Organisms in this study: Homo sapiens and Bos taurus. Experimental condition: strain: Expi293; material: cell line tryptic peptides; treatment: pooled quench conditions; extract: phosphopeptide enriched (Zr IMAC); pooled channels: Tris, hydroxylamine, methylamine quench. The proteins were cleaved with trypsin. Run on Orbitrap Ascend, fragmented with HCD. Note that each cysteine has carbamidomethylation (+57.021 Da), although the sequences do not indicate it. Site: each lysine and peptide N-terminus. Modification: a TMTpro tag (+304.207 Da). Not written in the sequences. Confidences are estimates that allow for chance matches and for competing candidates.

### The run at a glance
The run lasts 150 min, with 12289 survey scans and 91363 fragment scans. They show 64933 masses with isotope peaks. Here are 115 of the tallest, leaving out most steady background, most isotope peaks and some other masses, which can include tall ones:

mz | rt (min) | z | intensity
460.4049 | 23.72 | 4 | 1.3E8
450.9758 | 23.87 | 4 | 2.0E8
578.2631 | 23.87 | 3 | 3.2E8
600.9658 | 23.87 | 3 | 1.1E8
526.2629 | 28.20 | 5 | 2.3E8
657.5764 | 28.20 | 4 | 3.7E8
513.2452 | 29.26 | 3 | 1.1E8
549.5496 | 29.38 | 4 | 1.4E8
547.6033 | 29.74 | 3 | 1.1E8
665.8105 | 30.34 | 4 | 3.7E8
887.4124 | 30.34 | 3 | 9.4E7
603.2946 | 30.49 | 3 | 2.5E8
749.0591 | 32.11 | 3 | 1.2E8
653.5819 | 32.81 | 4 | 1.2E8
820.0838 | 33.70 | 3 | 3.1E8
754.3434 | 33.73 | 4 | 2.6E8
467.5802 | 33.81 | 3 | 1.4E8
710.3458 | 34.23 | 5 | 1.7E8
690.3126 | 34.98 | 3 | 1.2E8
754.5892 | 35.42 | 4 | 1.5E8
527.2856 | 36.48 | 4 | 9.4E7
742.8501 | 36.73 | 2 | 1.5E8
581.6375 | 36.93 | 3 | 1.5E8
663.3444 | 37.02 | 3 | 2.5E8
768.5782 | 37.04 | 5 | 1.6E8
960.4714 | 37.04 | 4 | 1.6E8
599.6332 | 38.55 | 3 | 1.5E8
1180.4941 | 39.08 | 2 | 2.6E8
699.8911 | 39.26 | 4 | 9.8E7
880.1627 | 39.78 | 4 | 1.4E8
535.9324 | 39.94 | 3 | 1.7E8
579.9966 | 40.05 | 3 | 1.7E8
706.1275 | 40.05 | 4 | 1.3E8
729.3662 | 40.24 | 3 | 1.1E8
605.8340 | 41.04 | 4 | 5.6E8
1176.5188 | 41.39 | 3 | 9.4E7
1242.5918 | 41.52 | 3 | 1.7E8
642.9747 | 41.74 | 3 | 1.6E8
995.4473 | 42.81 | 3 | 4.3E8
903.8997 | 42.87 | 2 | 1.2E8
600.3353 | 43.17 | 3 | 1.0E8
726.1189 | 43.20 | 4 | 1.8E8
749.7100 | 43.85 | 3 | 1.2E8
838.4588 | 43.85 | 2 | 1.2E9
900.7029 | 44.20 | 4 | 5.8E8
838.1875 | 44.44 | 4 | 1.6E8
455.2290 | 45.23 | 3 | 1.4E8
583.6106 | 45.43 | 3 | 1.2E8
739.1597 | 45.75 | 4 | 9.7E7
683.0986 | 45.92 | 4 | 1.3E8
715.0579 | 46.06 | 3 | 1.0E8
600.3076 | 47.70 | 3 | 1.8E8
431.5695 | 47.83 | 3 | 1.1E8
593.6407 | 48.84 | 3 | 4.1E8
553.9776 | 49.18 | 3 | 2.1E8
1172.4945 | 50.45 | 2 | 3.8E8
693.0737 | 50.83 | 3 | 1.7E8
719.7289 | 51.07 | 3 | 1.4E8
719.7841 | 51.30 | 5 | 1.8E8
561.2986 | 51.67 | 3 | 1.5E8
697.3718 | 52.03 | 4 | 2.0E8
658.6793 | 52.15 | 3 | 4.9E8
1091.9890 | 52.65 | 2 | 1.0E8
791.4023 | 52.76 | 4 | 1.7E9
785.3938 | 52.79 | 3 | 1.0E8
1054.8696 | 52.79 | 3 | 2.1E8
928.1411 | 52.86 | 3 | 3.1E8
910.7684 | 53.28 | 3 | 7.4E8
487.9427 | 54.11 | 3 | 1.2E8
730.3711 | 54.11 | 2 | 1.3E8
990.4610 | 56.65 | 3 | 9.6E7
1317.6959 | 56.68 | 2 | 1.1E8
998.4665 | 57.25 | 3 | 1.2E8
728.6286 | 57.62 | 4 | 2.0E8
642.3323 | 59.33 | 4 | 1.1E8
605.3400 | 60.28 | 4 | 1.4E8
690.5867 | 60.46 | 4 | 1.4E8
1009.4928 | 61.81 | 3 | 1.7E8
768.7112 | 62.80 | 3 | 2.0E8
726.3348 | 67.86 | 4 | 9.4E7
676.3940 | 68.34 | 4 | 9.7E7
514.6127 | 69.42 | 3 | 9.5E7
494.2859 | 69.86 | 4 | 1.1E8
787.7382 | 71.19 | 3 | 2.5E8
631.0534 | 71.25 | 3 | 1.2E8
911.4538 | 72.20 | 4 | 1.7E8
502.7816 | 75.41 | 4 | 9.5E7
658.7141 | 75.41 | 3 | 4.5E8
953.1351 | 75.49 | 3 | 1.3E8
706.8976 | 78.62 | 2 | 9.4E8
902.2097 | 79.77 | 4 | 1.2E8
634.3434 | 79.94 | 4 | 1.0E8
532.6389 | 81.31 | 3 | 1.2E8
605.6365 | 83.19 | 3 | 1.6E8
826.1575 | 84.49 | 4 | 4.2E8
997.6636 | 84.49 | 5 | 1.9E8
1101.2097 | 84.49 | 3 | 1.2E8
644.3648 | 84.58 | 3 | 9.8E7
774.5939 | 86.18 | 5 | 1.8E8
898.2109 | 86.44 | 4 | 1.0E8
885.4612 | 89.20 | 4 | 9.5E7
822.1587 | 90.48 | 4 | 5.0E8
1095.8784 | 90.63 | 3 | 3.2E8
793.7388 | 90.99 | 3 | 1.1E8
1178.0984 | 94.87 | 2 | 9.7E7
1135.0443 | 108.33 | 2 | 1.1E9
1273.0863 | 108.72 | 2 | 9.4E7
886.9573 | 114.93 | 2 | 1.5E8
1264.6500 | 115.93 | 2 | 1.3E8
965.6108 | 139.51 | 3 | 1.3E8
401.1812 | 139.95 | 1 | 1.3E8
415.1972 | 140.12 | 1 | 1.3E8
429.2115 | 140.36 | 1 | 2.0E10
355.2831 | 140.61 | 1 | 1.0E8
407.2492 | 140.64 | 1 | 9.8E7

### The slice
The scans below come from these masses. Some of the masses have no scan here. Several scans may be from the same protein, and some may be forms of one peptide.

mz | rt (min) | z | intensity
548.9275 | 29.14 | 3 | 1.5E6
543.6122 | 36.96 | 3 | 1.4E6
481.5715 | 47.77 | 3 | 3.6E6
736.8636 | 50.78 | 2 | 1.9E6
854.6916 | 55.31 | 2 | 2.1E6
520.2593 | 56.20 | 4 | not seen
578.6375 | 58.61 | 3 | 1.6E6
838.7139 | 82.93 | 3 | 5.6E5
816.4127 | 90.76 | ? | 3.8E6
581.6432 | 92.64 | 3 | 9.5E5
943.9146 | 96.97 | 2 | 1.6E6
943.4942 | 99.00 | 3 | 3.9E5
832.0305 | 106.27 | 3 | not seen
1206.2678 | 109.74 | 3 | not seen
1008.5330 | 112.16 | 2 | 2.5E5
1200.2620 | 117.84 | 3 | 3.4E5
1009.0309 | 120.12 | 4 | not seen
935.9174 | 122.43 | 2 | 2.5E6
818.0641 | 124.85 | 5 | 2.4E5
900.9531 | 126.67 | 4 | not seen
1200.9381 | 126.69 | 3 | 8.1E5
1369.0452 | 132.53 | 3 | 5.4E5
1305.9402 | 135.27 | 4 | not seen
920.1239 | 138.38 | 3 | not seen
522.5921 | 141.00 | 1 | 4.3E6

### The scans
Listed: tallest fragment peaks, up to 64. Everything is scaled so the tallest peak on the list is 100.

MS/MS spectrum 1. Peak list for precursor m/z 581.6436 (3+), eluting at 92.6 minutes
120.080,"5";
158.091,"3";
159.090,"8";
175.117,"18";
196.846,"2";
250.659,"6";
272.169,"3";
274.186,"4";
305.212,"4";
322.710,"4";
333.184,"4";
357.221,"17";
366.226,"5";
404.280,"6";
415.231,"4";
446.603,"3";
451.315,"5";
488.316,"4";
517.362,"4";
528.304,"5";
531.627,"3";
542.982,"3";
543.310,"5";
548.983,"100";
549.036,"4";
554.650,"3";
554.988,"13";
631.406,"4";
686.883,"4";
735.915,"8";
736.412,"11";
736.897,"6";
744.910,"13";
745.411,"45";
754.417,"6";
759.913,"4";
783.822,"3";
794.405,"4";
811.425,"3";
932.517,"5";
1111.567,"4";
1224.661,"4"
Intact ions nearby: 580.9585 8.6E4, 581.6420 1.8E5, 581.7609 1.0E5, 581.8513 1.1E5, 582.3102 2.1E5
Peptide matches:
1) VLNWDS(ph)RTLVR	0.98
Source protein: Ras-related protein Rab-32 (RAB32, Q13637)
Fragment assignments: [(158.091, "y1-NH3"), (159.090, "imm. W"), (175.117, "y1"), (274.186, "y2"), (305.212, "intact tag"), (322.710, "y5 2+"), (357.221, "y6-H3PO4 2+"), (404.280, "b1"), (488.316, "y4"), (517.362, "b2"), (548.983, "p-H3PO4 3+"), (631.406, "b3"), (735.915, "b10-H3PO4 2+"), (736.412, "b10-H3PO4 2+ 13C"), (811.425, "y6"), (932.517, "b5")]

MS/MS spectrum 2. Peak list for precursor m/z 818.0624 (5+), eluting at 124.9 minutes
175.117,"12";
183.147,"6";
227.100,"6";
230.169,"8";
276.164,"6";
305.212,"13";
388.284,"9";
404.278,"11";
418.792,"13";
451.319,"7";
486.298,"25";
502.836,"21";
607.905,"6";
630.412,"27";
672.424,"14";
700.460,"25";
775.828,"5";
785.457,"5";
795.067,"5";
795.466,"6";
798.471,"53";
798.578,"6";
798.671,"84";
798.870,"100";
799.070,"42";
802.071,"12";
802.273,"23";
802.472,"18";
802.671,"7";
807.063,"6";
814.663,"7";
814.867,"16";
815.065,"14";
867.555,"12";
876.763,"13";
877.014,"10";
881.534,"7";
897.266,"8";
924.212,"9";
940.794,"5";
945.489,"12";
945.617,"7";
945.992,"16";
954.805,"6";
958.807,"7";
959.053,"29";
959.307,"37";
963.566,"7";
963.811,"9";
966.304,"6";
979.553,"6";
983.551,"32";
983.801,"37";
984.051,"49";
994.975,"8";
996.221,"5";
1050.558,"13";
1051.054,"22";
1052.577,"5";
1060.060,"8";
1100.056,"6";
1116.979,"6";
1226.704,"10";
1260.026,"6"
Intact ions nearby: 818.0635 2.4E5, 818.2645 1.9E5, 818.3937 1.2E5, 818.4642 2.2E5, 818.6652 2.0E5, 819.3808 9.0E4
Peptide matches:
1) VKPAPLEIKPLPEWEELQAPVRS(ph)PITR	0.90
Source protein: GRB2-associated-binding protein 1 (GAB1, Q13480)
Fragment assignments: [(175.117, "y1"), (276.164, "y2"), (305.212, "intact tag"), (404.278, "b1"), (418.792, "b2 2+"), (486.298, "y4"), (502.836, "b4 2+"), (607.905, "b6 2+"), (630.412, "b9 3+"), (672.424, "b7 2+"), (700.460, "b11 3+"), (775.828, "b13 3+"), (798.471, "p-H3PO4 5+"), (798.671, "p-H3PO4 5+ 13C"), (798.870, "p-H3PO4 5+ 13C2"), (799.070, "p-H3PO4 5+ 13C3"), (814.663, "p-NH3 5+"), (814.867, "p-NH3 5+ 13C"), (815.065, "p-NH3 5+ 13C2"), (945.489, "y16-H3PO4 2+"), (945.992, "y16-H3PO4 2+ 13C"), (1050.558, "y18-H3PO4 2+"), (1051.054, "y18-H3PO4 2+ 13C")]

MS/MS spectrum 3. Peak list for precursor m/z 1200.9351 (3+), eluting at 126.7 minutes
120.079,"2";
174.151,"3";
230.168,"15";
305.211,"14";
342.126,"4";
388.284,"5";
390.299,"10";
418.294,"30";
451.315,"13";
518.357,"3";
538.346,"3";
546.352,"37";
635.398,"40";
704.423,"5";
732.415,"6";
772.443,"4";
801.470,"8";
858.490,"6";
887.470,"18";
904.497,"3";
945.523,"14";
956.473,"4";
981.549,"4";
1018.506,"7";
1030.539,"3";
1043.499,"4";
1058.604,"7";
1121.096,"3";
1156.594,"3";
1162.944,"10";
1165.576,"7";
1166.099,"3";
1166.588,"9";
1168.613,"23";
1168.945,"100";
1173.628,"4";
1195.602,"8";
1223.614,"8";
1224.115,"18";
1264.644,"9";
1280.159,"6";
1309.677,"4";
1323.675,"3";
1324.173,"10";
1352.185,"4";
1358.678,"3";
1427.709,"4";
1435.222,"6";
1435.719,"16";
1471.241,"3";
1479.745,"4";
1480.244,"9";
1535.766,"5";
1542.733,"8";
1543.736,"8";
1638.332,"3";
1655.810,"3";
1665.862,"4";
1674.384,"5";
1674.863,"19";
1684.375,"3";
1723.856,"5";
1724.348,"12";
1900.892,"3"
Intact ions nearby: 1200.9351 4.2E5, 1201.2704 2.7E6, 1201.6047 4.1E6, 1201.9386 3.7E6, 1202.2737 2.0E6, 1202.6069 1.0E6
Peptide matches:
1) IQPEDMFVCDINEKDISGPS(ph)PSK picked at isotope +2	0.99
Source protein: Methylthioribulose-1-phosphate dehydratase (APIP, Q96GX9)
Fragment assignments: [(120.079, "imm. F"), (305.211, "intact tag"), (342.126, "internal-PED"), (390.299, "a1"), (418.294, "b1"), (451.315, "y1"), (518.357, "a2"), (538.346, "y2"), (546.352, "b2"), (635.398, "y3"), (704.423, "y4-H3PO4"), (772.443, "b4"), (801.470, "y5-H3PO4"), (858.490, "y6-H3PO4"), (887.470, "b5"), (945.523, "y7-H3PO4"), (956.473, "y6"), (981.549, "y13-H3PO4 2+"), (1018.506, "b6"), (1030.539, "y13 2+"), (1043.499, "y7"), (1058.604, "y8-H3PO4"), (1165.576, "b7"), (1166.588, "b7 13C"), (1168.613, "y16-H3PO4 2+"), (1173.628, "y9-H3PO4"), (1264.644, "b8")]

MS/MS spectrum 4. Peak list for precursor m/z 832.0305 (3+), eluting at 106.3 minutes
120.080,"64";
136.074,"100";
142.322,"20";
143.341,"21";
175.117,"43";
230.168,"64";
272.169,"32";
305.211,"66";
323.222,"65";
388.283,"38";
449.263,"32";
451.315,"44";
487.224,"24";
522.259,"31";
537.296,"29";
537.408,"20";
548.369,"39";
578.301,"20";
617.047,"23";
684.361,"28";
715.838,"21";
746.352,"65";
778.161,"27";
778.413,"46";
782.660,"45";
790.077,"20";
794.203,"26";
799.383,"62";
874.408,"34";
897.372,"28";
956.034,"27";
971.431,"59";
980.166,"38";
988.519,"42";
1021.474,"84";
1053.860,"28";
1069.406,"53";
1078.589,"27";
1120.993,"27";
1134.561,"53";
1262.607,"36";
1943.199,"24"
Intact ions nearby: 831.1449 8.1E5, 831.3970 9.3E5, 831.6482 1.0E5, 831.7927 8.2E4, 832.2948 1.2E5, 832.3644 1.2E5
Peptide matches:
1) YS(ph)FDGDYGALFQSHSYPR	0.99
Source protein: Leucine-rich repeat and fibronectin type III domain-containing protein 1 (LRFN1, Q9P244)
Fragment assignments: [(120.080, "imm. F"), (136.074, "imm. Y"), (175.117, "y1"), (272.169, "y2"), (305.211, "intact tag"), (522.259, "y4"), (537.296, "b2-H3PO4"), (684.361, "b3-H3PO4"), (746.352, "y6"), (799.383, "p-H3PO4 3+"), (874.408, "y7"), (897.372, "b4"), (971.431, "b6-H3PO4"), (1021.474, "y8"), (1069.406, "b6"), (1134.561, "y9"), (1262.607, "y11")]

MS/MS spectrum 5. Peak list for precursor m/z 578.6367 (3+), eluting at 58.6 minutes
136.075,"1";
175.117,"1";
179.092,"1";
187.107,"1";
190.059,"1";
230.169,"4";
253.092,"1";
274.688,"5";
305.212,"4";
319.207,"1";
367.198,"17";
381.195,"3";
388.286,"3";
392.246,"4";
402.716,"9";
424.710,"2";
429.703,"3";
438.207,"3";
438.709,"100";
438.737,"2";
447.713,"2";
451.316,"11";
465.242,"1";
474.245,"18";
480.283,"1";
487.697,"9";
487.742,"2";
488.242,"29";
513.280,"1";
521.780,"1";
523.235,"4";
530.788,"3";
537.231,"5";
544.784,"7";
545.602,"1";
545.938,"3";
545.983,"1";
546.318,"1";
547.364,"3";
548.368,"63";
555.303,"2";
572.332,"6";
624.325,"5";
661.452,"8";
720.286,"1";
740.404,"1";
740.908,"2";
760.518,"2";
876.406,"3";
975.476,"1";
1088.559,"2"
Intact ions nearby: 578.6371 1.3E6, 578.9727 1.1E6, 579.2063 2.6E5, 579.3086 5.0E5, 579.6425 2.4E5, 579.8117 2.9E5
Peptide matches:
1) SYS(ph)HDVLPK	0.99
Source protein: GRB2-associated-binding protein 1 (GAB1, Q13480)
Fragment assignments: [(136.075, "imm. Y"), (253.092, "internal-HD"), (274.688, "y2 2+"), (305.212, "intact tag"), (381.195, "b4-H3PO4 2+"), (392.246, "b1"), (438.709, "b5-H3PO4 2+"), (451.316, "y1"), (465.242, "internal-HDVL"), (487.697, "b5 2+"), (488.242, "b6-H3PO4 2+"), (537.231, "b6 2+"), (544.784, "b7-H3PO4 2+"), (545.983, "p-H3PO4 3+"), (546.318, "p-H3PO4 3+ 13C"), (548.368, "y2"), (555.303, "b2"), (624.325, "b3-H3PO4"), (661.452, "y3"), (760.518, "y4"), (876.406, "b5-H3PO4"), (975.476, "b6-H3PO4"), (1088.559, "b7-H3PO4")]

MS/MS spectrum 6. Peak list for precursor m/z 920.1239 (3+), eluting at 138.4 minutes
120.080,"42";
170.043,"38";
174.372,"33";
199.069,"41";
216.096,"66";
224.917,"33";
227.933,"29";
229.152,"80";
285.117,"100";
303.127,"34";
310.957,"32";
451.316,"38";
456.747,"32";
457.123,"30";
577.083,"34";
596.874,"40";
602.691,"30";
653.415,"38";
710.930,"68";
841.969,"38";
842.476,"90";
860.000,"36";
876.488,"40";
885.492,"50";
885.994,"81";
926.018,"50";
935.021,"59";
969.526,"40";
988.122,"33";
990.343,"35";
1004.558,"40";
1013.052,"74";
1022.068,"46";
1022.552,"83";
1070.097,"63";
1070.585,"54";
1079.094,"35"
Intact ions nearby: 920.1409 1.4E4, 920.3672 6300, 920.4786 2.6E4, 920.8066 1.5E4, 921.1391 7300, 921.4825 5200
Peptide matches:
1) NIVEKIDFDSVSSIMASS(ph)Q	0.60
2) NIVEKIDFDS(ph)VSSIMASSQ	0.20
3) NIVEKIDFDSVSSIMAS(ph)SQ	0.05
4) NIVEKIDFDSVS(ph)SIMASSQ	0.05
Source protein: Eukaryotic translation initiation factor 3 subunit K (EIF3K, Q9UBQ5)
Fragment assignments for the leading candidate: [(120.080, "imm. F"), (216.096, "y2-H3PO4"), (303.127, "y3-H3PO4"), (596.874, "b5 2+"), (653.415, "b6 2+"), (710.930, "b7 2+"), (841.969, "b9 2+"), (876.488, "b10-H2O 2+"), (885.492, "b10 2+"), (885.994, "b10 2+ 13C"), (926.018, "b11-H2O 2+"), (935.021, "b11 2+"), (969.526, "b12-H2O 2+"), (1013.052, "b13-H2O 2+"), (1022.068, "b13 2+"), (1070.097, "b14-NH3 2+")]

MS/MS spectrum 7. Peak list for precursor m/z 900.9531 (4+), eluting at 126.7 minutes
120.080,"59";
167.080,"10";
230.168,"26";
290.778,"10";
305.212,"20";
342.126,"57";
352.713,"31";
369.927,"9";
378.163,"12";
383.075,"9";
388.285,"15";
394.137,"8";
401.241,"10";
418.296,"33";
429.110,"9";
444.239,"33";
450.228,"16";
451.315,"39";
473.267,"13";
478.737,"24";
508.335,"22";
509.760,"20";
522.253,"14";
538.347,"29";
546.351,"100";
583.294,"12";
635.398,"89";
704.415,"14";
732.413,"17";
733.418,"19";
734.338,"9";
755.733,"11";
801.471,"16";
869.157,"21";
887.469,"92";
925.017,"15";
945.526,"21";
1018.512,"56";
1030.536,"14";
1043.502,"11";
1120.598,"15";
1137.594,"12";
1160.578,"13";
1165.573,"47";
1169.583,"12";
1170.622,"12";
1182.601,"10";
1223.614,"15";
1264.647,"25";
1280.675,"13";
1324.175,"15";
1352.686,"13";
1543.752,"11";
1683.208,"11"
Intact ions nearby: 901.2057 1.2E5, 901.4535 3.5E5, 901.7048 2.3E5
Peptide matches:
1) IQPEDMFVCDINEKDISGPS(ph)PSK picked at isotope +2	0.98
Source protein: Methylthioribulose-1-phosphate dehydratase (APIP, Q96GX9)
Fragment assignments: [(120.080, "imm. F"), (305.212, "intact tag"), (342.126, "internal-PED"), (352.713, "y4-H3PO4 2+"), (394.137, "internal-DMF"), (401.241, "y5-H3PO4 2+"), (418.296, "b1"), (450.228, "y5 2+"), (451.315, "y1"), (473.267, "y7-H3PO4 2+"), (478.737, "y6 2+"), (522.253, "y7 2+"), (538.347, "y2"), (546.351, "b2"), (635.398, "y3"), (704.415, "y4-H3PO4"), (801.471, "y5-H3PO4"), (887.469, "b5"), (925.017, "y12-H3PO4 2+"), (945.526, "y7-H3PO4"), (1018.512, "b6"), (1030.536, "y13 2+"), (1043.502, "y7"), (1165.573, "b7"), (1264.647, "b8")]

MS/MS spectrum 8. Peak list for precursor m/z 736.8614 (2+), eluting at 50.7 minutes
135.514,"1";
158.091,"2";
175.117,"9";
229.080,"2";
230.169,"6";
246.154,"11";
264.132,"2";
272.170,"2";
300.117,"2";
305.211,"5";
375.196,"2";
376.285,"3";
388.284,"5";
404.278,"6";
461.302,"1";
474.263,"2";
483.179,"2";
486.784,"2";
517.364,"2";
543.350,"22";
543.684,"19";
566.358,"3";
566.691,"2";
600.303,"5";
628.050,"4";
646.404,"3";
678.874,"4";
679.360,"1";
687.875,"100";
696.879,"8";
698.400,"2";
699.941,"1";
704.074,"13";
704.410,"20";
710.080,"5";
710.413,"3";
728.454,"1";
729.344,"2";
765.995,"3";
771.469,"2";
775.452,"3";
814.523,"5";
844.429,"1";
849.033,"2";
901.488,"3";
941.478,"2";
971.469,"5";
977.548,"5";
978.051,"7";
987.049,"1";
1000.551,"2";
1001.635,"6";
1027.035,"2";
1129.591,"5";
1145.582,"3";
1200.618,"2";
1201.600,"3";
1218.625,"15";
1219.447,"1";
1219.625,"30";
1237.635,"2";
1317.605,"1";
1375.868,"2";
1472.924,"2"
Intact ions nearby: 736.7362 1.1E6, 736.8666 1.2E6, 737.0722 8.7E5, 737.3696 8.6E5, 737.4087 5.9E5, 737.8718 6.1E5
Peptide matches:
1) VLEEGS(ph)VEAR	0.99
Source protein: Coiled-coil domain-containing protein 124 (CCDC124, Q96CT7)
Fragment assignments: [(158.091, "y1-NH3"), (175.117, "y1"), (246.154, "y2"), (305.211, "intact tag"), (375.196, "y3"), (376.285, "a1"), (404.278, "b1"), (474.263, "y4"), (517.364, "b2"), (600.303, "y6-H3PO4"), (646.404, "b3"), (687.875, "p-H3PO4 2+"), (729.344, "y7-H3PO4"), (775.452, "b4"), (901.488, "b6-H3PO4"), (971.469, "y9-H3PO4"), (1000.551, "b7-H3PO4"), (1129.591, "b8-H3PO4")]

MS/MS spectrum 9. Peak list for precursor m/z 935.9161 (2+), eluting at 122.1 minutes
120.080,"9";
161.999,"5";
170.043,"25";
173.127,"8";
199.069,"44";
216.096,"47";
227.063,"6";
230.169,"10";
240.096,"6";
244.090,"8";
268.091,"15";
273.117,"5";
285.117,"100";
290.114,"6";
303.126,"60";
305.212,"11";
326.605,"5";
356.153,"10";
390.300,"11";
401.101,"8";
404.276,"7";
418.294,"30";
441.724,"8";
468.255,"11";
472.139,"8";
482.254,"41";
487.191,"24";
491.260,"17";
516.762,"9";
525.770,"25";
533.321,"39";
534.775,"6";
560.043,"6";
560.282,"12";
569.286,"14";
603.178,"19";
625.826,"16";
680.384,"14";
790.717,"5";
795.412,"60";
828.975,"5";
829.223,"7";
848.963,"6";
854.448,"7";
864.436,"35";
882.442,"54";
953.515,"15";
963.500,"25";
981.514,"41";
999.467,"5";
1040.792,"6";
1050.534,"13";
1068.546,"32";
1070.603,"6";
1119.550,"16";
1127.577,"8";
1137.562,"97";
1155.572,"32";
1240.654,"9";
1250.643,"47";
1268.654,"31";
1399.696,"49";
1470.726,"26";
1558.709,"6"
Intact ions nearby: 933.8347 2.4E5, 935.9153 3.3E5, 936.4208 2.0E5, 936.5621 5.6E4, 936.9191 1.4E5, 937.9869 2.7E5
Peptide matches:
1) IDFDSVSSIMASS(ph)Q	0.98
Source protein: Eukaryotic translation initiation factor 3 subunit K (EIF3K, Q9UBQ5)
Fragment assignments: [(120.080, "imm. F"), (216.096, "y2-H3PO4"), (290.114, "internal-MAS"), (303.126, "y3-H3PO4"), (305.212, "intact tag"), (390.300, "a1"), (401.101, "y3"), (418.294, "b1"), (472.139, "y4"), (533.321, "b2"), (603.178, "y5"), (680.384, "b3"), (795.412, "b4"), (854.448, "a5"), (864.436, "b5-H2O"), (882.442, "b5"), (953.515, "a6"), (963.500, "b6-H2O"), (981.514, "b6"), (1050.534, "b7-H2O"), (1068.546, "b7"), (1127.577, "a8"), (1137.562, "b8-H2O"), (1155.572, "b8"), (1240.654, "a9"), (1250.643, "b9-H2O"), (1268.654, "b9"), (1399.696, "b10"), (1470.726, "b11")]

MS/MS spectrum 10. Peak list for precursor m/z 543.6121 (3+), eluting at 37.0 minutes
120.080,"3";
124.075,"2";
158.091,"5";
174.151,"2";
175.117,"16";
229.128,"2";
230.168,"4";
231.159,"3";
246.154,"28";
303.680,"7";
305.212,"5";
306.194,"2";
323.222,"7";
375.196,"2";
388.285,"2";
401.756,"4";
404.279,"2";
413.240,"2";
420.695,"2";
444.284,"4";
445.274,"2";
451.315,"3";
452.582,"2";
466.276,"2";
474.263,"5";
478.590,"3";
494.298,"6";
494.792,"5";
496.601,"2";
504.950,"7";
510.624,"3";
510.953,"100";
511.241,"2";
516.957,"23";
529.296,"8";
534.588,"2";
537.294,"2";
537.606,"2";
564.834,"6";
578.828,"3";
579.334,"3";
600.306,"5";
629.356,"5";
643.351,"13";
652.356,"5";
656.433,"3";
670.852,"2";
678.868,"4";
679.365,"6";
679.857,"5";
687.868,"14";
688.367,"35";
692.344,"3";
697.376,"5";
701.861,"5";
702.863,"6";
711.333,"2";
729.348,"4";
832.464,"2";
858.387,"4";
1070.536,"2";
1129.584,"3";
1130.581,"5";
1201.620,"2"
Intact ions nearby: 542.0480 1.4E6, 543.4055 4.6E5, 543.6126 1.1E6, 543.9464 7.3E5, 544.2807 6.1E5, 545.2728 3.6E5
Against scan 8, this peptide measures about 156.11 Da heavier. Shared peaks include scan 8's y1, y2, y3 and y4.
Peptide matches:
1) RVLEEGS(ph)VEAR	0.99
Source protein: Coiled-coil domain-containing protein 124 (CCDC124, Q96CT7)
Fragment assignments: [(158.091, "y1-NH3"), (175.117, "y1"), (229.128, "y2-NH3"), (231.159, "b1 2+"), (246.154, "y2"), (305.212, "intact tag"), (375.196, "y3"), (401.756, "b4 2+"), (466.276, "b5 2+"), (474.263, "y4"), (510.953, "p-H3PO4 3+"), (529.296, "b7-H3PO4 2+"), (537.606, "p-H2O 3+"), (578.828, "b8-H3PO4 2+"), (579.334, "b8-H3PO4 2+ 13C"), (600.306, "y6-H3PO4"), (643.351, "b9-H3PO4 2+"), (656.433, "b3-NH3"), (678.868, "b10-H3PO4 2+"), (679.365, "b10-H3PO4 2+ 13C"), (692.344, "b9 2+"), (729.348, "y7-H3PO4"), (858.387, "y8-H3PO4"), (1070.536, "y10-H3PO4")]

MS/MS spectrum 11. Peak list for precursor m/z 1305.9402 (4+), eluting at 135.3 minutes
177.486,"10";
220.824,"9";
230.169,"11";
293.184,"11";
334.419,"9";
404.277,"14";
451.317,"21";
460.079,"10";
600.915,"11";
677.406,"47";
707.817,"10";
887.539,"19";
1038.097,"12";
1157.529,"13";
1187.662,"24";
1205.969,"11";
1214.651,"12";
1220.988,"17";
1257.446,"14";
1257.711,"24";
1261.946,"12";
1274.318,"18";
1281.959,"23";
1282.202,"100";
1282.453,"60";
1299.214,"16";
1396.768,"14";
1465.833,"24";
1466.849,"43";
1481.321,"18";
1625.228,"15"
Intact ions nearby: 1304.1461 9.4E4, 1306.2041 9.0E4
Peptide matches: unassigned

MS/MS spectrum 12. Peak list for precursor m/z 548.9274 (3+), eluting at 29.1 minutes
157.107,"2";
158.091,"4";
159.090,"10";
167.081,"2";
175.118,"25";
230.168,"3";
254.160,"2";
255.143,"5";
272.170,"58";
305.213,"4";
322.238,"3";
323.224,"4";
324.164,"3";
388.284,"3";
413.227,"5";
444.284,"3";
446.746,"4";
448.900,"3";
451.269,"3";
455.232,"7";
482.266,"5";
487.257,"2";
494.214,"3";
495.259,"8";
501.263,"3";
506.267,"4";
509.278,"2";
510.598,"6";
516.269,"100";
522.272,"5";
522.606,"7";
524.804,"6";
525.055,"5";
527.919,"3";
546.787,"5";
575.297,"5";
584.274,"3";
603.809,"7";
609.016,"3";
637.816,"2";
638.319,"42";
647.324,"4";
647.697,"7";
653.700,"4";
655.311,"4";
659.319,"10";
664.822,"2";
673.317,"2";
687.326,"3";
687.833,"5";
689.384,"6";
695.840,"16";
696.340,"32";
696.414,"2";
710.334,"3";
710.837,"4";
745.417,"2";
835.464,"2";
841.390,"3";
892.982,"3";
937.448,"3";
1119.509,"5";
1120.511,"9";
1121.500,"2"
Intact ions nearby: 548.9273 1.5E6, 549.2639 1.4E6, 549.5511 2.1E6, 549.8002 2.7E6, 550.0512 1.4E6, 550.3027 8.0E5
Peptide matches:
1) RSSAWAEGGS(ph)PR	0.99
Source protein: Junction-mediating and -regulatory protein (JMY, Q8N9B5)
Fragment assignments: [(157.107, "y1-H2O"), (158.091, "y1-NH3"), (159.090, "imm. W"), (175.118, "y1"), (254.160, "y2-H2O"), (255.143, "y2-NH3"), (272.170, "y2"), (305.213, "intact tag"), (446.746, "b5 2+"), (455.232, "y5-H3PO4"), (482.266, "b6 2+"), (516.269, "p-H3PO4 3+"), (546.787, "b7 2+"), (575.297, "b8 2+"), (584.274, "y6-H3PO4"), (603.809, "b9 2+"), (638.319, "b10-H3PO4 2+"), (655.311, "y7-H3PO4"), (689.384, "b4-NH3"), (841.390, "y8-H3PO4")]

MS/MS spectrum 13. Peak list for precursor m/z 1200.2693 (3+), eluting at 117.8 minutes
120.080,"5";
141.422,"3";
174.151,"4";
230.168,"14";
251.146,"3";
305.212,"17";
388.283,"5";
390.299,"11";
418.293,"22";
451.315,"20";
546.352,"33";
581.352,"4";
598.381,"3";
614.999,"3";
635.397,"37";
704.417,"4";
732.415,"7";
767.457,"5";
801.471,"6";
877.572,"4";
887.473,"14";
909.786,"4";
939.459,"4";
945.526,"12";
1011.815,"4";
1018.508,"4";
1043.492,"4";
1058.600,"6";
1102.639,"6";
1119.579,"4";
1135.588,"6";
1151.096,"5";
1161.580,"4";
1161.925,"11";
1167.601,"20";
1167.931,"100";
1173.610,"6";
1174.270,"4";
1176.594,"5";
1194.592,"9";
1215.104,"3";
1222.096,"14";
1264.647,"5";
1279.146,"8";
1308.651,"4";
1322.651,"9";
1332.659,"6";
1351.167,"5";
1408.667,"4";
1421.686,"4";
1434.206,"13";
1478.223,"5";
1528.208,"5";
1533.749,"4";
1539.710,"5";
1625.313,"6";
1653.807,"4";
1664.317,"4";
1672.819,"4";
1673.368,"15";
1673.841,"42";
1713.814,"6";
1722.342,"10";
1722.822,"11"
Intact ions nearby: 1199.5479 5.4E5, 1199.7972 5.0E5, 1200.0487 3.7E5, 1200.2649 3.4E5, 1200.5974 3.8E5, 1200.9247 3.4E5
Peptide matches:
1) IQPEDMFVCDINEKDISGPS(ph)PSK	0.98
Source protein: Methylthioribulose-1-phosphate dehydratase (APIP, Q96GX9)
Fragment assignments: [(120.080, "imm. F"), (305.212, "intact tag"), (390.299, "a1"), (418.293, "b1"), (451.315, "y1"), (546.352, "b2"), (635.397, "y3"), (704.417, "y4-H3PO4"), (801.471, "y5-H3PO4"), (887.473, "b5"), (945.526, "y7-H3PO4"), (1018.508, "b6"), (1043.492, "y7"), (1058.600, "y8-H3PO4"), (1167.601, "p-H3PO4 3+"), (1194.592, "p-NH3 3+"), (1222.096, "b15 2+"), (1264.647, "b8"), (1478.223, "y21-H3PO4 2+"), (1539.710, "b10")]

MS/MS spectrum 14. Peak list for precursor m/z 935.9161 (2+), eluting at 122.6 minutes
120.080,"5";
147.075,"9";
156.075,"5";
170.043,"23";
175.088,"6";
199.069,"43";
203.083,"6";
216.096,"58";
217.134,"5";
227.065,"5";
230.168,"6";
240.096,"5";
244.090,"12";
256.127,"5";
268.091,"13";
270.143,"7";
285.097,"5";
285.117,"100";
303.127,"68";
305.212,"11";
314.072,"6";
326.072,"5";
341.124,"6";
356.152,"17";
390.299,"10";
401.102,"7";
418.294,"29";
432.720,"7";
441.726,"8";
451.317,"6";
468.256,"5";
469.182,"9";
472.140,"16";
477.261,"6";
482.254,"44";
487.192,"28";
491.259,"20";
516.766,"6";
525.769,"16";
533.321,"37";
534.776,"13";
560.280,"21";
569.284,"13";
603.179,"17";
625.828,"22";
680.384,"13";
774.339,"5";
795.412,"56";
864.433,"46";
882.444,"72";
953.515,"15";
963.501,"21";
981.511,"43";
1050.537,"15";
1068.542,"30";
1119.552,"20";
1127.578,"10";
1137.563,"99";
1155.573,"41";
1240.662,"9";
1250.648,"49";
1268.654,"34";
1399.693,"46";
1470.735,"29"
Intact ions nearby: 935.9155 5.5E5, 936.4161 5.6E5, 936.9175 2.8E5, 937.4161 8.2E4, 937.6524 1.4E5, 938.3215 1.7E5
Same precursor as scan 9 and at about the same time. Shared peaks include that scan's b7, b8, b9, b10, b11, y3, y4 and y5.
Peptide matches:
1) IDFDSVSSIMASS(ph)Q	0.99
Source protein: Eukaryotic translation initiation factor 3 subunit K (EIF3K, Q9UBQ5)
Fragment assignments: [(120.080, "imm. F"), (147.075, "y1"), (175.088, "internal-MA-CO"), (203.083, "internal-MA"), (216.096, "y2-H3PO4"), (303.127, "y3-H3PO4"), (305.212, "intact tag"), (314.072, "y2"), (326.072, "internal-ASS(ph)"), (390.299, "a1"), (401.102, "y3"), (418.294, "b1"), (472.140, "y4"), (533.321, "b2"), (603.179, "y5"), (680.384, "b3"), (795.412, "b4"), (864.433, "b5-H2O"), (882.444, "b5"), (953.515, "a6"), (963.501, "b6-H2O"), (981.511, "b6"), (1050.537, "b7-H2O"), (1068.542, "b7"), (1127.578, "a8"), (1137.563, "b8-H2O"), (1155.573, "b8"), (1240.662, "a9"), (1250.648, "b9-H2O"), (1268.654, "b9"), (1399.693, "b10"), (1470.735, "b11")]

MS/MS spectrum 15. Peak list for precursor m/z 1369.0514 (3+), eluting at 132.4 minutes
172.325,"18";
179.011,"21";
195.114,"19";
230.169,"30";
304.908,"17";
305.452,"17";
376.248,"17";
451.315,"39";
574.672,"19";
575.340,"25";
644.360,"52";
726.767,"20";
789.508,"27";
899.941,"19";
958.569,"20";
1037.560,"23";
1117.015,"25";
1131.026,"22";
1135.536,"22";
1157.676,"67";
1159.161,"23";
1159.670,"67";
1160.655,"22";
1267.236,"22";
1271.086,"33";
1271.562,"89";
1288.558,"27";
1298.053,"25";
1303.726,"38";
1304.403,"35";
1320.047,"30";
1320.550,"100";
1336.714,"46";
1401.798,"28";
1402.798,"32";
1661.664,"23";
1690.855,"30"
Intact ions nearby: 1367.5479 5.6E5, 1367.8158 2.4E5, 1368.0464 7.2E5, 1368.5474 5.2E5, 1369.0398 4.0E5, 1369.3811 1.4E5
Peptide matches:
1) AGAAS(ph)PLNS(ph)PLSSAVPSLGKEPFPPSSPLQK picked at isotope +1	0.80
Source protein: Triple functional domain protein (TRIO, O75962), if the peptide is right
Fragment assignments: [(376.248, "b1"), (451.315, "y1"), (575.340, "b4"), (644.360, "b5-H3PO4"), (789.508, "y4"), (1135.536, "b9-H3PO4"), (1157.676, "y8"), (1159.161, "y16 2+"), (1159.670, "y16 2+ 13C"), (1401.798, "y10"), (1402.798, "y10 13C")]

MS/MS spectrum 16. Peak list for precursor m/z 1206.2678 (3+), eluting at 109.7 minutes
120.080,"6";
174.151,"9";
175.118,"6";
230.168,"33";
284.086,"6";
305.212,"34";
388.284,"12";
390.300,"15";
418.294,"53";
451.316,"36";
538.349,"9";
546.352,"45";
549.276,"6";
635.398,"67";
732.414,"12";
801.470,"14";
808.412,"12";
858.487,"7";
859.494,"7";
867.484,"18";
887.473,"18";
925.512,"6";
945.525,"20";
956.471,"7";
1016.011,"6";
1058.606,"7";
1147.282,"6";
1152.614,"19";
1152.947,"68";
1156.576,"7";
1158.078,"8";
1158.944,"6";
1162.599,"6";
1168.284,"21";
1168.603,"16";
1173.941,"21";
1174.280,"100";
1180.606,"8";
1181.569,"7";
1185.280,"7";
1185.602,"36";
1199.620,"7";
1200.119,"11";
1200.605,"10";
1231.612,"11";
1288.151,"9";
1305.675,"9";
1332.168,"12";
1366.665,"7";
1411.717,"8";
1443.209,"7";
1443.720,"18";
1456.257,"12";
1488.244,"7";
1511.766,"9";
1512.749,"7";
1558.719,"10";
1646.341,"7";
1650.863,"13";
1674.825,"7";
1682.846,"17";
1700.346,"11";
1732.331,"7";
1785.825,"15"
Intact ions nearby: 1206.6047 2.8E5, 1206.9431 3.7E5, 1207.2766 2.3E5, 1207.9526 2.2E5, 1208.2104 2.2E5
Peptide matches:
1) IQPEDM(ox)FVCDINEKDISGPS(ph)PSK picked at isotope +2	0.95
2) IQPEDM(ox)FVCDIN(deam)EKDISGPS(ph)PSK picked at isotope +1	0.05
Source protein: Methylthioribulose-1-phosphate dehydratase (APIP, Q96GX9)
Fragment assignments for the leading candidate: [(120.080, "imm. F"), (305.212, "intact tag"), (390.300, "a1"), (418.294, "b1"), (451.316, "y1"), (538.349, "y2"), (546.352, "b2"), (635.398, "y3"), (801.470, "y5-H3PO4"), (858.487, "y6-H3PO4"), (859.494, "y6-H3PO4 13C"), (887.473, "b5"), (945.525, "y7-H3PO4"), (956.471, "y6"), (1058.606, "y8-H3PO4"), (1156.576, "y8"), (1168.603, "y16-H3PO4 2+"), (1181.569, "b7")]

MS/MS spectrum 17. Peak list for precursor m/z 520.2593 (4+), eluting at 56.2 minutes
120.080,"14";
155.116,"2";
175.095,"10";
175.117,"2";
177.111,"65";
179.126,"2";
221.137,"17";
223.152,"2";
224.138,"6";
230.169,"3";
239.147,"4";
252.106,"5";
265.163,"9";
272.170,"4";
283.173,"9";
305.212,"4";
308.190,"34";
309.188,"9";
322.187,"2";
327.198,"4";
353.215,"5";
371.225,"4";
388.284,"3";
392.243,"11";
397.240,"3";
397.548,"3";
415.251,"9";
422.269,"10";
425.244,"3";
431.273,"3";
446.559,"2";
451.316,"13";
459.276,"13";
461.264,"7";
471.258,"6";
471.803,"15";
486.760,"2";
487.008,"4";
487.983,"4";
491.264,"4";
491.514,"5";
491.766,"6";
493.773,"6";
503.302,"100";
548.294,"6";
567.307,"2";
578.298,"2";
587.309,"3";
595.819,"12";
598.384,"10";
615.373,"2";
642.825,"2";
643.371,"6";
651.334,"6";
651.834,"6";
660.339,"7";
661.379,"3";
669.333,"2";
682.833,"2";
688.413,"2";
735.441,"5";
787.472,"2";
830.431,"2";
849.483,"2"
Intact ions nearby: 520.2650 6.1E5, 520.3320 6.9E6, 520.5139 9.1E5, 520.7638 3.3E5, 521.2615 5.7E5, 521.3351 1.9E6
Peptide matches:
1) SS(ph)SLEGFHNHFK	0.75
2) SSS(ph)LEGFHNHFK	0.25
Source protein: GRB2-associated-binding protein 1 (GAB1, Q13480)
Fragment assignments for the leading candidate: [(120.080, "imm. F"), (305.212, "intact tag"), (392.243, "b1"), (397.548, "y7 3+"), (425.244, "y4 2+"), (451.316, "y1"), (461.264, "b2-H3PO4"), (493.773, "y5 2+"), (548.294, "b3-H3PO4"), (567.307, "y6 2+"), (587.309, "y7-NH3 2+"), (595.819, "y7 2+"), (598.384, "y2"), (651.334, "y8-H2O 2+"), (651.834, "y8-H2O 2+ 13C"), (660.339, "y8 2+"), (661.379, "b4-H3PO4"), (735.441, "y3"), (849.483, "y4")]

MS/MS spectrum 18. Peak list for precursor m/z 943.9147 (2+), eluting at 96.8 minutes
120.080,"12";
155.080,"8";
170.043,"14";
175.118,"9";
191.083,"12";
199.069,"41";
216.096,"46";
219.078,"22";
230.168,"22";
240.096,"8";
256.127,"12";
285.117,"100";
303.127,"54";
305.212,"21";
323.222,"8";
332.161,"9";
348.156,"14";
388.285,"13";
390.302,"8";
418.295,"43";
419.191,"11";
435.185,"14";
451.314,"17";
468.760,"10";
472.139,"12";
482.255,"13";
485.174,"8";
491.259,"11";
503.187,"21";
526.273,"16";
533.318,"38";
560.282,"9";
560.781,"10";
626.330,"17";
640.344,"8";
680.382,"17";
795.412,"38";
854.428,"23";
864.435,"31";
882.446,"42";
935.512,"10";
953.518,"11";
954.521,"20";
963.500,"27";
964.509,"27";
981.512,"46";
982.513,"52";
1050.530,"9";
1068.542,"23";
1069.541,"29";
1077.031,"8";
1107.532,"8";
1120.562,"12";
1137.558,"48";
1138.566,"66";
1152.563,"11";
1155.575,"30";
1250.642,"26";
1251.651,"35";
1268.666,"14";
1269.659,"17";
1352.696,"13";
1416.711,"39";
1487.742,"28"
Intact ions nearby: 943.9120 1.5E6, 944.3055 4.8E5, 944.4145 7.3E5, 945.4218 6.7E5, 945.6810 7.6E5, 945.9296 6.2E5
Compared with scan 9, the neutral mass is about 16.00 Da heavier. Recurring here: that scan's b3, b4, b5, b6, b7, b8, b9 and y4.
Peptide matches:
1) IDFDSVSSIM(ox)ASS(ph)Q	0.95
Source protein: Eukaryotic translation initiation factor 3 subunit K (EIF3K, Q9UBQ5)
Fragment assignments: [(120.080, "imm. F"), (216.096, "y2-H3PO4"), (303.127, "y3-H3PO4"), (305.212, "intact tag"), (332.161, "internal-IM(ox)A"), (348.156, "internal-SIM(ox)"), (390.302, "a1"), (418.295, "b1"), (419.191, "internal-SIM(ox)A"), (435.185, "internal-SSIM(ox)"), (472.139, "y4"), (533.318, "b2"), (680.382, "b3"), (795.412, "b4"), (864.435, "b5-H2O"), (882.446, "b5"), (953.518, "a6"), (963.500, "b6-H2O"), (964.509, "b6-H2O 13C"), (981.512, "b6"), (982.513, "b6 13C"), (1050.530, "b7-H2O"), (1068.542, "b7"), (1069.541, "b7 13C"), (1137.558, "b8-H2O"), (1138.566, "b8-H2O 13C"), (1155.575, "b8"), (1250.642, "b9-H2O"), (1251.651, "b9-H2O 13C"), (1268.666, "b9"), (1269.659, "b9 13C")]

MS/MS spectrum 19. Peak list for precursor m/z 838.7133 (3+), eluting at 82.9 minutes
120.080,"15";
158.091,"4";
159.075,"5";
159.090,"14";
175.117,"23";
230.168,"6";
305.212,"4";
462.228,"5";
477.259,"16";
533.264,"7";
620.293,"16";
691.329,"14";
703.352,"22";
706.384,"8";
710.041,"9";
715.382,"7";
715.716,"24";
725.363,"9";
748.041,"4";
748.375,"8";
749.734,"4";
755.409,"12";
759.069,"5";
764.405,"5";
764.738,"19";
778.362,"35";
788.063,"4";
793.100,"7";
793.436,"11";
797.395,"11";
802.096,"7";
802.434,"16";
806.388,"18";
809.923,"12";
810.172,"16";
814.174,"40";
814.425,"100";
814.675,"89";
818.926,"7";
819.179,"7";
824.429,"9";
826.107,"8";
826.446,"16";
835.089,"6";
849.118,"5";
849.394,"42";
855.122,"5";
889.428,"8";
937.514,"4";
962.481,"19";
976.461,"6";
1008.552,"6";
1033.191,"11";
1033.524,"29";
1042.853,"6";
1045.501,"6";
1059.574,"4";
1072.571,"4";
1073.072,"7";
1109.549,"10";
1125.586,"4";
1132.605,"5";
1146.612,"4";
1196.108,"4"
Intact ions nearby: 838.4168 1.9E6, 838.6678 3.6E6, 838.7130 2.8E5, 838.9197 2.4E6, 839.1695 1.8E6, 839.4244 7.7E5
Peptide matches:
1) GDPEWSSETDALVGS(ph)RLSHS	0.50
2) GDPEWSSETDALVGSRLS(ph)HS	0.35
Source protein: Transmembrane protein 179B (TMEM179B, Q7Z7N9)
Fragment assignments for the leading candidate: [(159.090, "imm. W"), (305.212, "intact tag"), (477.259, "b2"), (703.352, "b4"), (725.363, "y7-H3PO4"), (824.429, "y8-H3PO4"), (889.428, "b5"), (937.514, "y9-H3PO4"), (976.461, "b6"), (1008.552, "y10-H3PO4"), (1045.501, "b7-H2O")]

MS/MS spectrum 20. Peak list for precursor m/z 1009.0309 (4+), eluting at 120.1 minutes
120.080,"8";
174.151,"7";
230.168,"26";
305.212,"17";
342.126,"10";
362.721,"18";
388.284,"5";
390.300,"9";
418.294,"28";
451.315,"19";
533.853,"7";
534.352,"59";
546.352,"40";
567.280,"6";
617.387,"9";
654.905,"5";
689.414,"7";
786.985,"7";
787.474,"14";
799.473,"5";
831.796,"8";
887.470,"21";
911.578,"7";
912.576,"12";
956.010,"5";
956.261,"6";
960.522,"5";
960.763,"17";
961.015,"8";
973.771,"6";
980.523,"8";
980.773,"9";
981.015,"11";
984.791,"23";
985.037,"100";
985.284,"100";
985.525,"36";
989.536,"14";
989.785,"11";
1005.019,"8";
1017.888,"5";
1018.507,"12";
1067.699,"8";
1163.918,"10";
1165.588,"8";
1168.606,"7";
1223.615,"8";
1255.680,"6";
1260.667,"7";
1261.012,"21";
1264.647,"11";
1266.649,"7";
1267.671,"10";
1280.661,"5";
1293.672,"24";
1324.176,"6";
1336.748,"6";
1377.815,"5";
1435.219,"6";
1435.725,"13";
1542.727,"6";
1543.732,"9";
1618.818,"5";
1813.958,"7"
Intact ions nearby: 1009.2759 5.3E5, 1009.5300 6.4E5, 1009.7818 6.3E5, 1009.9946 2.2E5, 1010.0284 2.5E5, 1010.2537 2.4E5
Peptide matches:
1) IQPEDMFVCDINEKDISGPS(ph)PSKK picked at isotope +2	0.70
2) IQPEDMFVCDINEKDIS(ph)GPSPSKK picked at isotope +2	0.15
3) IQPEDMFVCDIN(deam)EKDISGPS(ph)PSKK picked at isotope +1	0.05
Source protein: Methylthioribulose-1-phosphate dehydratase (APIP, Q96GX9)
Fragment assignments for the leading candidate: [(120.080, "imm. F"), (305.212, "intact tag"), (342.126, "internal-PED"), (390.300, "a1"), (418.294, "b1"), (451.315, "y1"), (534.352, "y4 2+"), (546.352, "b2"), (617.387, "y6-H3PO4 2+"), (689.414, "y8-H3PO4 2+"), (887.470, "b5"), (1018.507, "b6"), (1067.699, "y4"), (1165.588, "b7"), (1264.647, "b8"), (1377.815, "y8-H3PO4")]

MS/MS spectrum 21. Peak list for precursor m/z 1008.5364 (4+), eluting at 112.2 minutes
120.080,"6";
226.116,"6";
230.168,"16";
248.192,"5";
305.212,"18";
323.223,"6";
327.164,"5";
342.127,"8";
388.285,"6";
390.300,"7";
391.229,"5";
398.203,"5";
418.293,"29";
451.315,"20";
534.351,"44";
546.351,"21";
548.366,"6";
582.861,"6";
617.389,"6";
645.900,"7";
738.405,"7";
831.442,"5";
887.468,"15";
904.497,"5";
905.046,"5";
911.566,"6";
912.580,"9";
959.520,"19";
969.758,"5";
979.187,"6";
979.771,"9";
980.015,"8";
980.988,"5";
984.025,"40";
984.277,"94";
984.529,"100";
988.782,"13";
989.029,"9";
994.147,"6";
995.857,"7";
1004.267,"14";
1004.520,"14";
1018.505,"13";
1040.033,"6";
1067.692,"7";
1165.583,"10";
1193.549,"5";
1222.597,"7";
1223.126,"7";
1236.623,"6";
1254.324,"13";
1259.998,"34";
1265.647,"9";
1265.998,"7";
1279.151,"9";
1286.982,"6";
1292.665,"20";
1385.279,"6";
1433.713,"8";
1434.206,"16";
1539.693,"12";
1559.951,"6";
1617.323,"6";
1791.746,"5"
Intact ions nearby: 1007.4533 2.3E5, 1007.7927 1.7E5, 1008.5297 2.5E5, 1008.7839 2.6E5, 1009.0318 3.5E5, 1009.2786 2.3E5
Relative to scan 13, this peptide measures about 432.33 Da heavier. Shared peaks include that scan's b1, b2, b5, b6, b10 and y1.
Peptide matches:
1) IQPEDMFVCDINEKDISGPS(ph)PSKK	0.90
Source protein: Methylthioribulose-1-phosphate dehydratase (APIP, Q96GX9)
Fragment assignments: [(120.080, "imm. F"), (305.212, "intact tag"), (342.127, "internal-PED"), (390.300, "a1"), (418.293, "b1"), (451.315, "y1"), (534.351, "y4 2+"), (546.351, "b2"), (617.389, "y6-H3PO4 2+"), (645.900, "y7-H3PO4 2+"), (738.405, "y8 2+"), (887.468, "b5"), (984.025, "p-H3PO4 4+"), (984.277, "p-H3PO4 4+ 13C"), (984.529, "p-H3PO4 4+ 13C2"), (1004.267, "p-NH3 4+"), (1004.520, "p-NH3 4+ 13C"), (1018.505, "b6"), (1067.692, "y4"), (1165.583, "b7"), (1433.713, "b20-H3PO4 2+"), (1434.206, "b20-H3PO4 2+ 13C"), (1539.693, "b10")]

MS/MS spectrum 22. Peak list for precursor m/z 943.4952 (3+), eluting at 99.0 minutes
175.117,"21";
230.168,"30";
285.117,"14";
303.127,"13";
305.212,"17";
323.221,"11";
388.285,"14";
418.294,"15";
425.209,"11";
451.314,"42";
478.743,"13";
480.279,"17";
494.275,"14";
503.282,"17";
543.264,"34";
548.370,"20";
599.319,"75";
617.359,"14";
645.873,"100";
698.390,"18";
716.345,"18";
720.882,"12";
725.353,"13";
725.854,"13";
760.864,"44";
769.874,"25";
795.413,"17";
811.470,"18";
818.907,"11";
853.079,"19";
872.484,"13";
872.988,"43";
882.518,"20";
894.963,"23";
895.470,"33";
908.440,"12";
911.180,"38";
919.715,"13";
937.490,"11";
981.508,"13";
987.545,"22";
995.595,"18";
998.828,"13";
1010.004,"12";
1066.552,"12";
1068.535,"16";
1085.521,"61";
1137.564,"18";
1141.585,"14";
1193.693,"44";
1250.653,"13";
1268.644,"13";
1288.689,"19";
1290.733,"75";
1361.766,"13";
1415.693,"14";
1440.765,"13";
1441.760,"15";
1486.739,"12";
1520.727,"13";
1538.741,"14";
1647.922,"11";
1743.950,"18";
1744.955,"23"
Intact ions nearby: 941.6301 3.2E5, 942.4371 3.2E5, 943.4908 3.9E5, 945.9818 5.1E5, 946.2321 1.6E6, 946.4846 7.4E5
Peptide matches:
1) SRS(ph)GALEPPTSAPPTLALVPGGAAAR	0.70
2) S(ph)RSGALEPPTSAPPTLALVPGGAAAR	0.15
Source protein: Leucine-rich repeat and fibronectin type III domain-containing protein 1 (LRFN1, Q9P244)
Fragment assignments for the leading candidate: [(175.117, "y1"), (305.212, "intact tag"), (425.209, "internal-PGGAAA"), (478.743, "b6 2+"), (480.279, "internal-PPTLA"), (494.275, "b7-H3PO4 2+"), (543.264, "b7 2+"), (599.319, "y7"), (617.359, "b3-H3PO4"), (645.873, "y14 2+"), (698.390, "y8"), (720.882, "b12-H3PO4 2+"), (725.353, "b11-H2O 2+"), (725.854, "b11-H2O 2+ 13C"), (760.864, "b12-H2O 2+"), (769.874, "b12 2+"), (811.470, "y9"), (872.484, "y19 2+"), (882.518, "y10"), (908.440, "b15-H2O 2+"), (937.490, "p-H2O 3+"), (987.545, "b7-H3PO4"), (995.595, "y11"), (1085.521, "b7"), (1193.693, "y13"), (1290.733, "y14"), (1361.766, "y15"), (1440.765, "b12-H3PO4"), (1441.760, "b12-H3PO4 13C"), (1520.727, "b12-H2O"), (1538.741, "b12"), (1743.950, "y19"), (1744.955, "y19 13C")]

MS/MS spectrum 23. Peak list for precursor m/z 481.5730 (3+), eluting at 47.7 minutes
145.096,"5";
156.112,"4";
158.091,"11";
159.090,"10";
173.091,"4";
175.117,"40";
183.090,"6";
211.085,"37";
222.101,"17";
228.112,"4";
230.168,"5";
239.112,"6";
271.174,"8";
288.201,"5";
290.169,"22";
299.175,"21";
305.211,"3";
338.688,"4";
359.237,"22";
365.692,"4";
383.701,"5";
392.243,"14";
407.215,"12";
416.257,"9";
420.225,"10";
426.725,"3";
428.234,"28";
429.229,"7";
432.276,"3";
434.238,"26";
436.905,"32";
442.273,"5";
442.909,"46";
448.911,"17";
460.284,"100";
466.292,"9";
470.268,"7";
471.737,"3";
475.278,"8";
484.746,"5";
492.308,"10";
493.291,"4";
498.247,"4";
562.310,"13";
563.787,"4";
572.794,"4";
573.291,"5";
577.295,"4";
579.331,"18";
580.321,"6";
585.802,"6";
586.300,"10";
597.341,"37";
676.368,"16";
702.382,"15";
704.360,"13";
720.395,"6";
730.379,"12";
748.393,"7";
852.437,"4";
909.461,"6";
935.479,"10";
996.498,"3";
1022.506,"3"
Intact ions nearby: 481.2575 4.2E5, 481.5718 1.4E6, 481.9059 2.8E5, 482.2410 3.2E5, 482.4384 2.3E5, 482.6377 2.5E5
Peptide matches:
1) STS(ph)WHTALR	0.99
Source protein: Triple functional domain protein (TRIO, O75962)
Fragment assignments: [(145.096, "internal-TA-CO"), (158.091, "y1-NH3"), (159.090, "imm. W"), (173.091, "internal-TA"), (175.117, "y1"), (239.112, "internal-HT"), (271.174, "y2-NH3"), (288.201, "y2"), (290.169, "y5-H2O 2+"), (299.175, "y5 2+"), (305.211, "intact tag"), (359.237, "y3"), (383.701, "y6-NH3 2+"), (392.243, "b1"), (426.725, "y7-H3PO4 2+"), (442.273, "y4-H2O"), (448.911, "p-H3PO4 3+"), (460.284, "y4"), (475.278, "b2-H2O"), (493.291, "b2"), (562.310, "b3-H3PO4"), (579.331, "y5-H2O"), (580.321, "y5-NH3"), (597.341, "y5"), (748.393, "b4-H3PO4"), (852.437, "y7-H3PO4")]

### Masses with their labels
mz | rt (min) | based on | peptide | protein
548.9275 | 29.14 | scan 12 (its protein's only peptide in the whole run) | RSSAWAEGGS(ph)PR | JMY (rests on one peptide)
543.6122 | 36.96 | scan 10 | RVLEEGS(ph)VEAR | CCDC124
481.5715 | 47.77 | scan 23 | STS(ph)WHTALR | TRIO
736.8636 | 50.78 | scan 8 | VLEEGS(ph)VEAR | CCDC124
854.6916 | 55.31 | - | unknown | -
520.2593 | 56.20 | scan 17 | SS(ph)SLEGFHNHFK (site uncertain) | GAB1
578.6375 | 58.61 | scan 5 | SYS(ph)HDVLPK | GAB1
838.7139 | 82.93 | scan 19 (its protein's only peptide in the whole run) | GDPEWSSETDALVGS(ph)RLSHS (site uncertain) | TMEM179B (rests on one peptide)
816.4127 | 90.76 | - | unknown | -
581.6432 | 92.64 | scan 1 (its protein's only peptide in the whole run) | VLNWDS(ph)RTLVR | RAB32 (rests on one peptide)
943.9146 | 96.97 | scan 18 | IDFDSVSSIM(ox)ASS(ph)Q | EIF3K
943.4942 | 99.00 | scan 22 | SRS(ph)GALEPPTSAPPTLALVPGGAAAR (site uncertain) | LRFN1
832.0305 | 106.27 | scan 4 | YS(ph)FDGDYGALFQSHSYPR | LRFN1
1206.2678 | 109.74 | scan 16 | IQPEDM(ox)FVCDINEKDISGPS(ph)PSK picked at isotope +2 | APIP
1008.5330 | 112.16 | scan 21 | IQPEDMFVCDINEKDISGPS(ph)PSKK | APIP
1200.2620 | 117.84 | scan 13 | IQPEDMFVCDINEKDISGPS(ph)PSK | APIP
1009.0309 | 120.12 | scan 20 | IQPEDMFVCDINEKDISGPS(ph)PSKK picked at isotope +2 (modification uncertain) | APIP
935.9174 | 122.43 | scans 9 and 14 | IDFDSVSSIMASS(ph)Q | EIF3K
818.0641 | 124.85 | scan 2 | VKPAPLEIKPLPEWEELQAPVRS(ph)PITR | GAB1
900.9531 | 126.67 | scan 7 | IQPEDMFVCDINEKDISGPS(ph)PSK picked at isotope +2 | APIP
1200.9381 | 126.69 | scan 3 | IQPEDMFVCDINEKDISGPS(ph)PSK picked at isotope +2 | APIP
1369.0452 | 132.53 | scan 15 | AGAAS(ph)PLNS(ph)PLSSAVPSLGKEPFPPSSPLQK picked at isotope +1 (uncertain) | TRIO, if the peptide is right
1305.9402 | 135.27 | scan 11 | unknown | -
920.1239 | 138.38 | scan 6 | NIVEKIDFDSVSSIMASS(ph)Q (site uncertain) | EIF3K
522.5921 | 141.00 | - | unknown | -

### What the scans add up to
- Scans 2, 5 and 17: 3 peptides of GRB2-associated-binding protein 1 (GAB1, Q13480). These scans cover residues 264-272, 417-428 and 529-555 of its 694 residues.
- Scans 3, 7, 13, 16, 20 and 21: 2 peptides of Methylthioribulose-1-phosphate dehydratase (APIP, Q96GX9). These scans cover residues 68-91 of its 242 residues.
- Scans 4 and 22: 2 peptides of Leucine-rich repeat and fibronectin type III domain-containing protein 1 (LRFN1, Q9P244). These scans cover residues 672-697 and 704-721 of its 771 residues.
- Scans 6, 9, 14 and 18: 2 peptides of Eukaryotic translation initiation factor 3 subunit K (EIF3K, Q9UBQ5). These scans cover residues 200-218 of its 218 residues.
- Scans 8 and 10: 2 peptides of Coiled-coil domain-containing protein 124 (CCDC124, Q96CT7). These scans cover residues 135-145 of its 223 residues.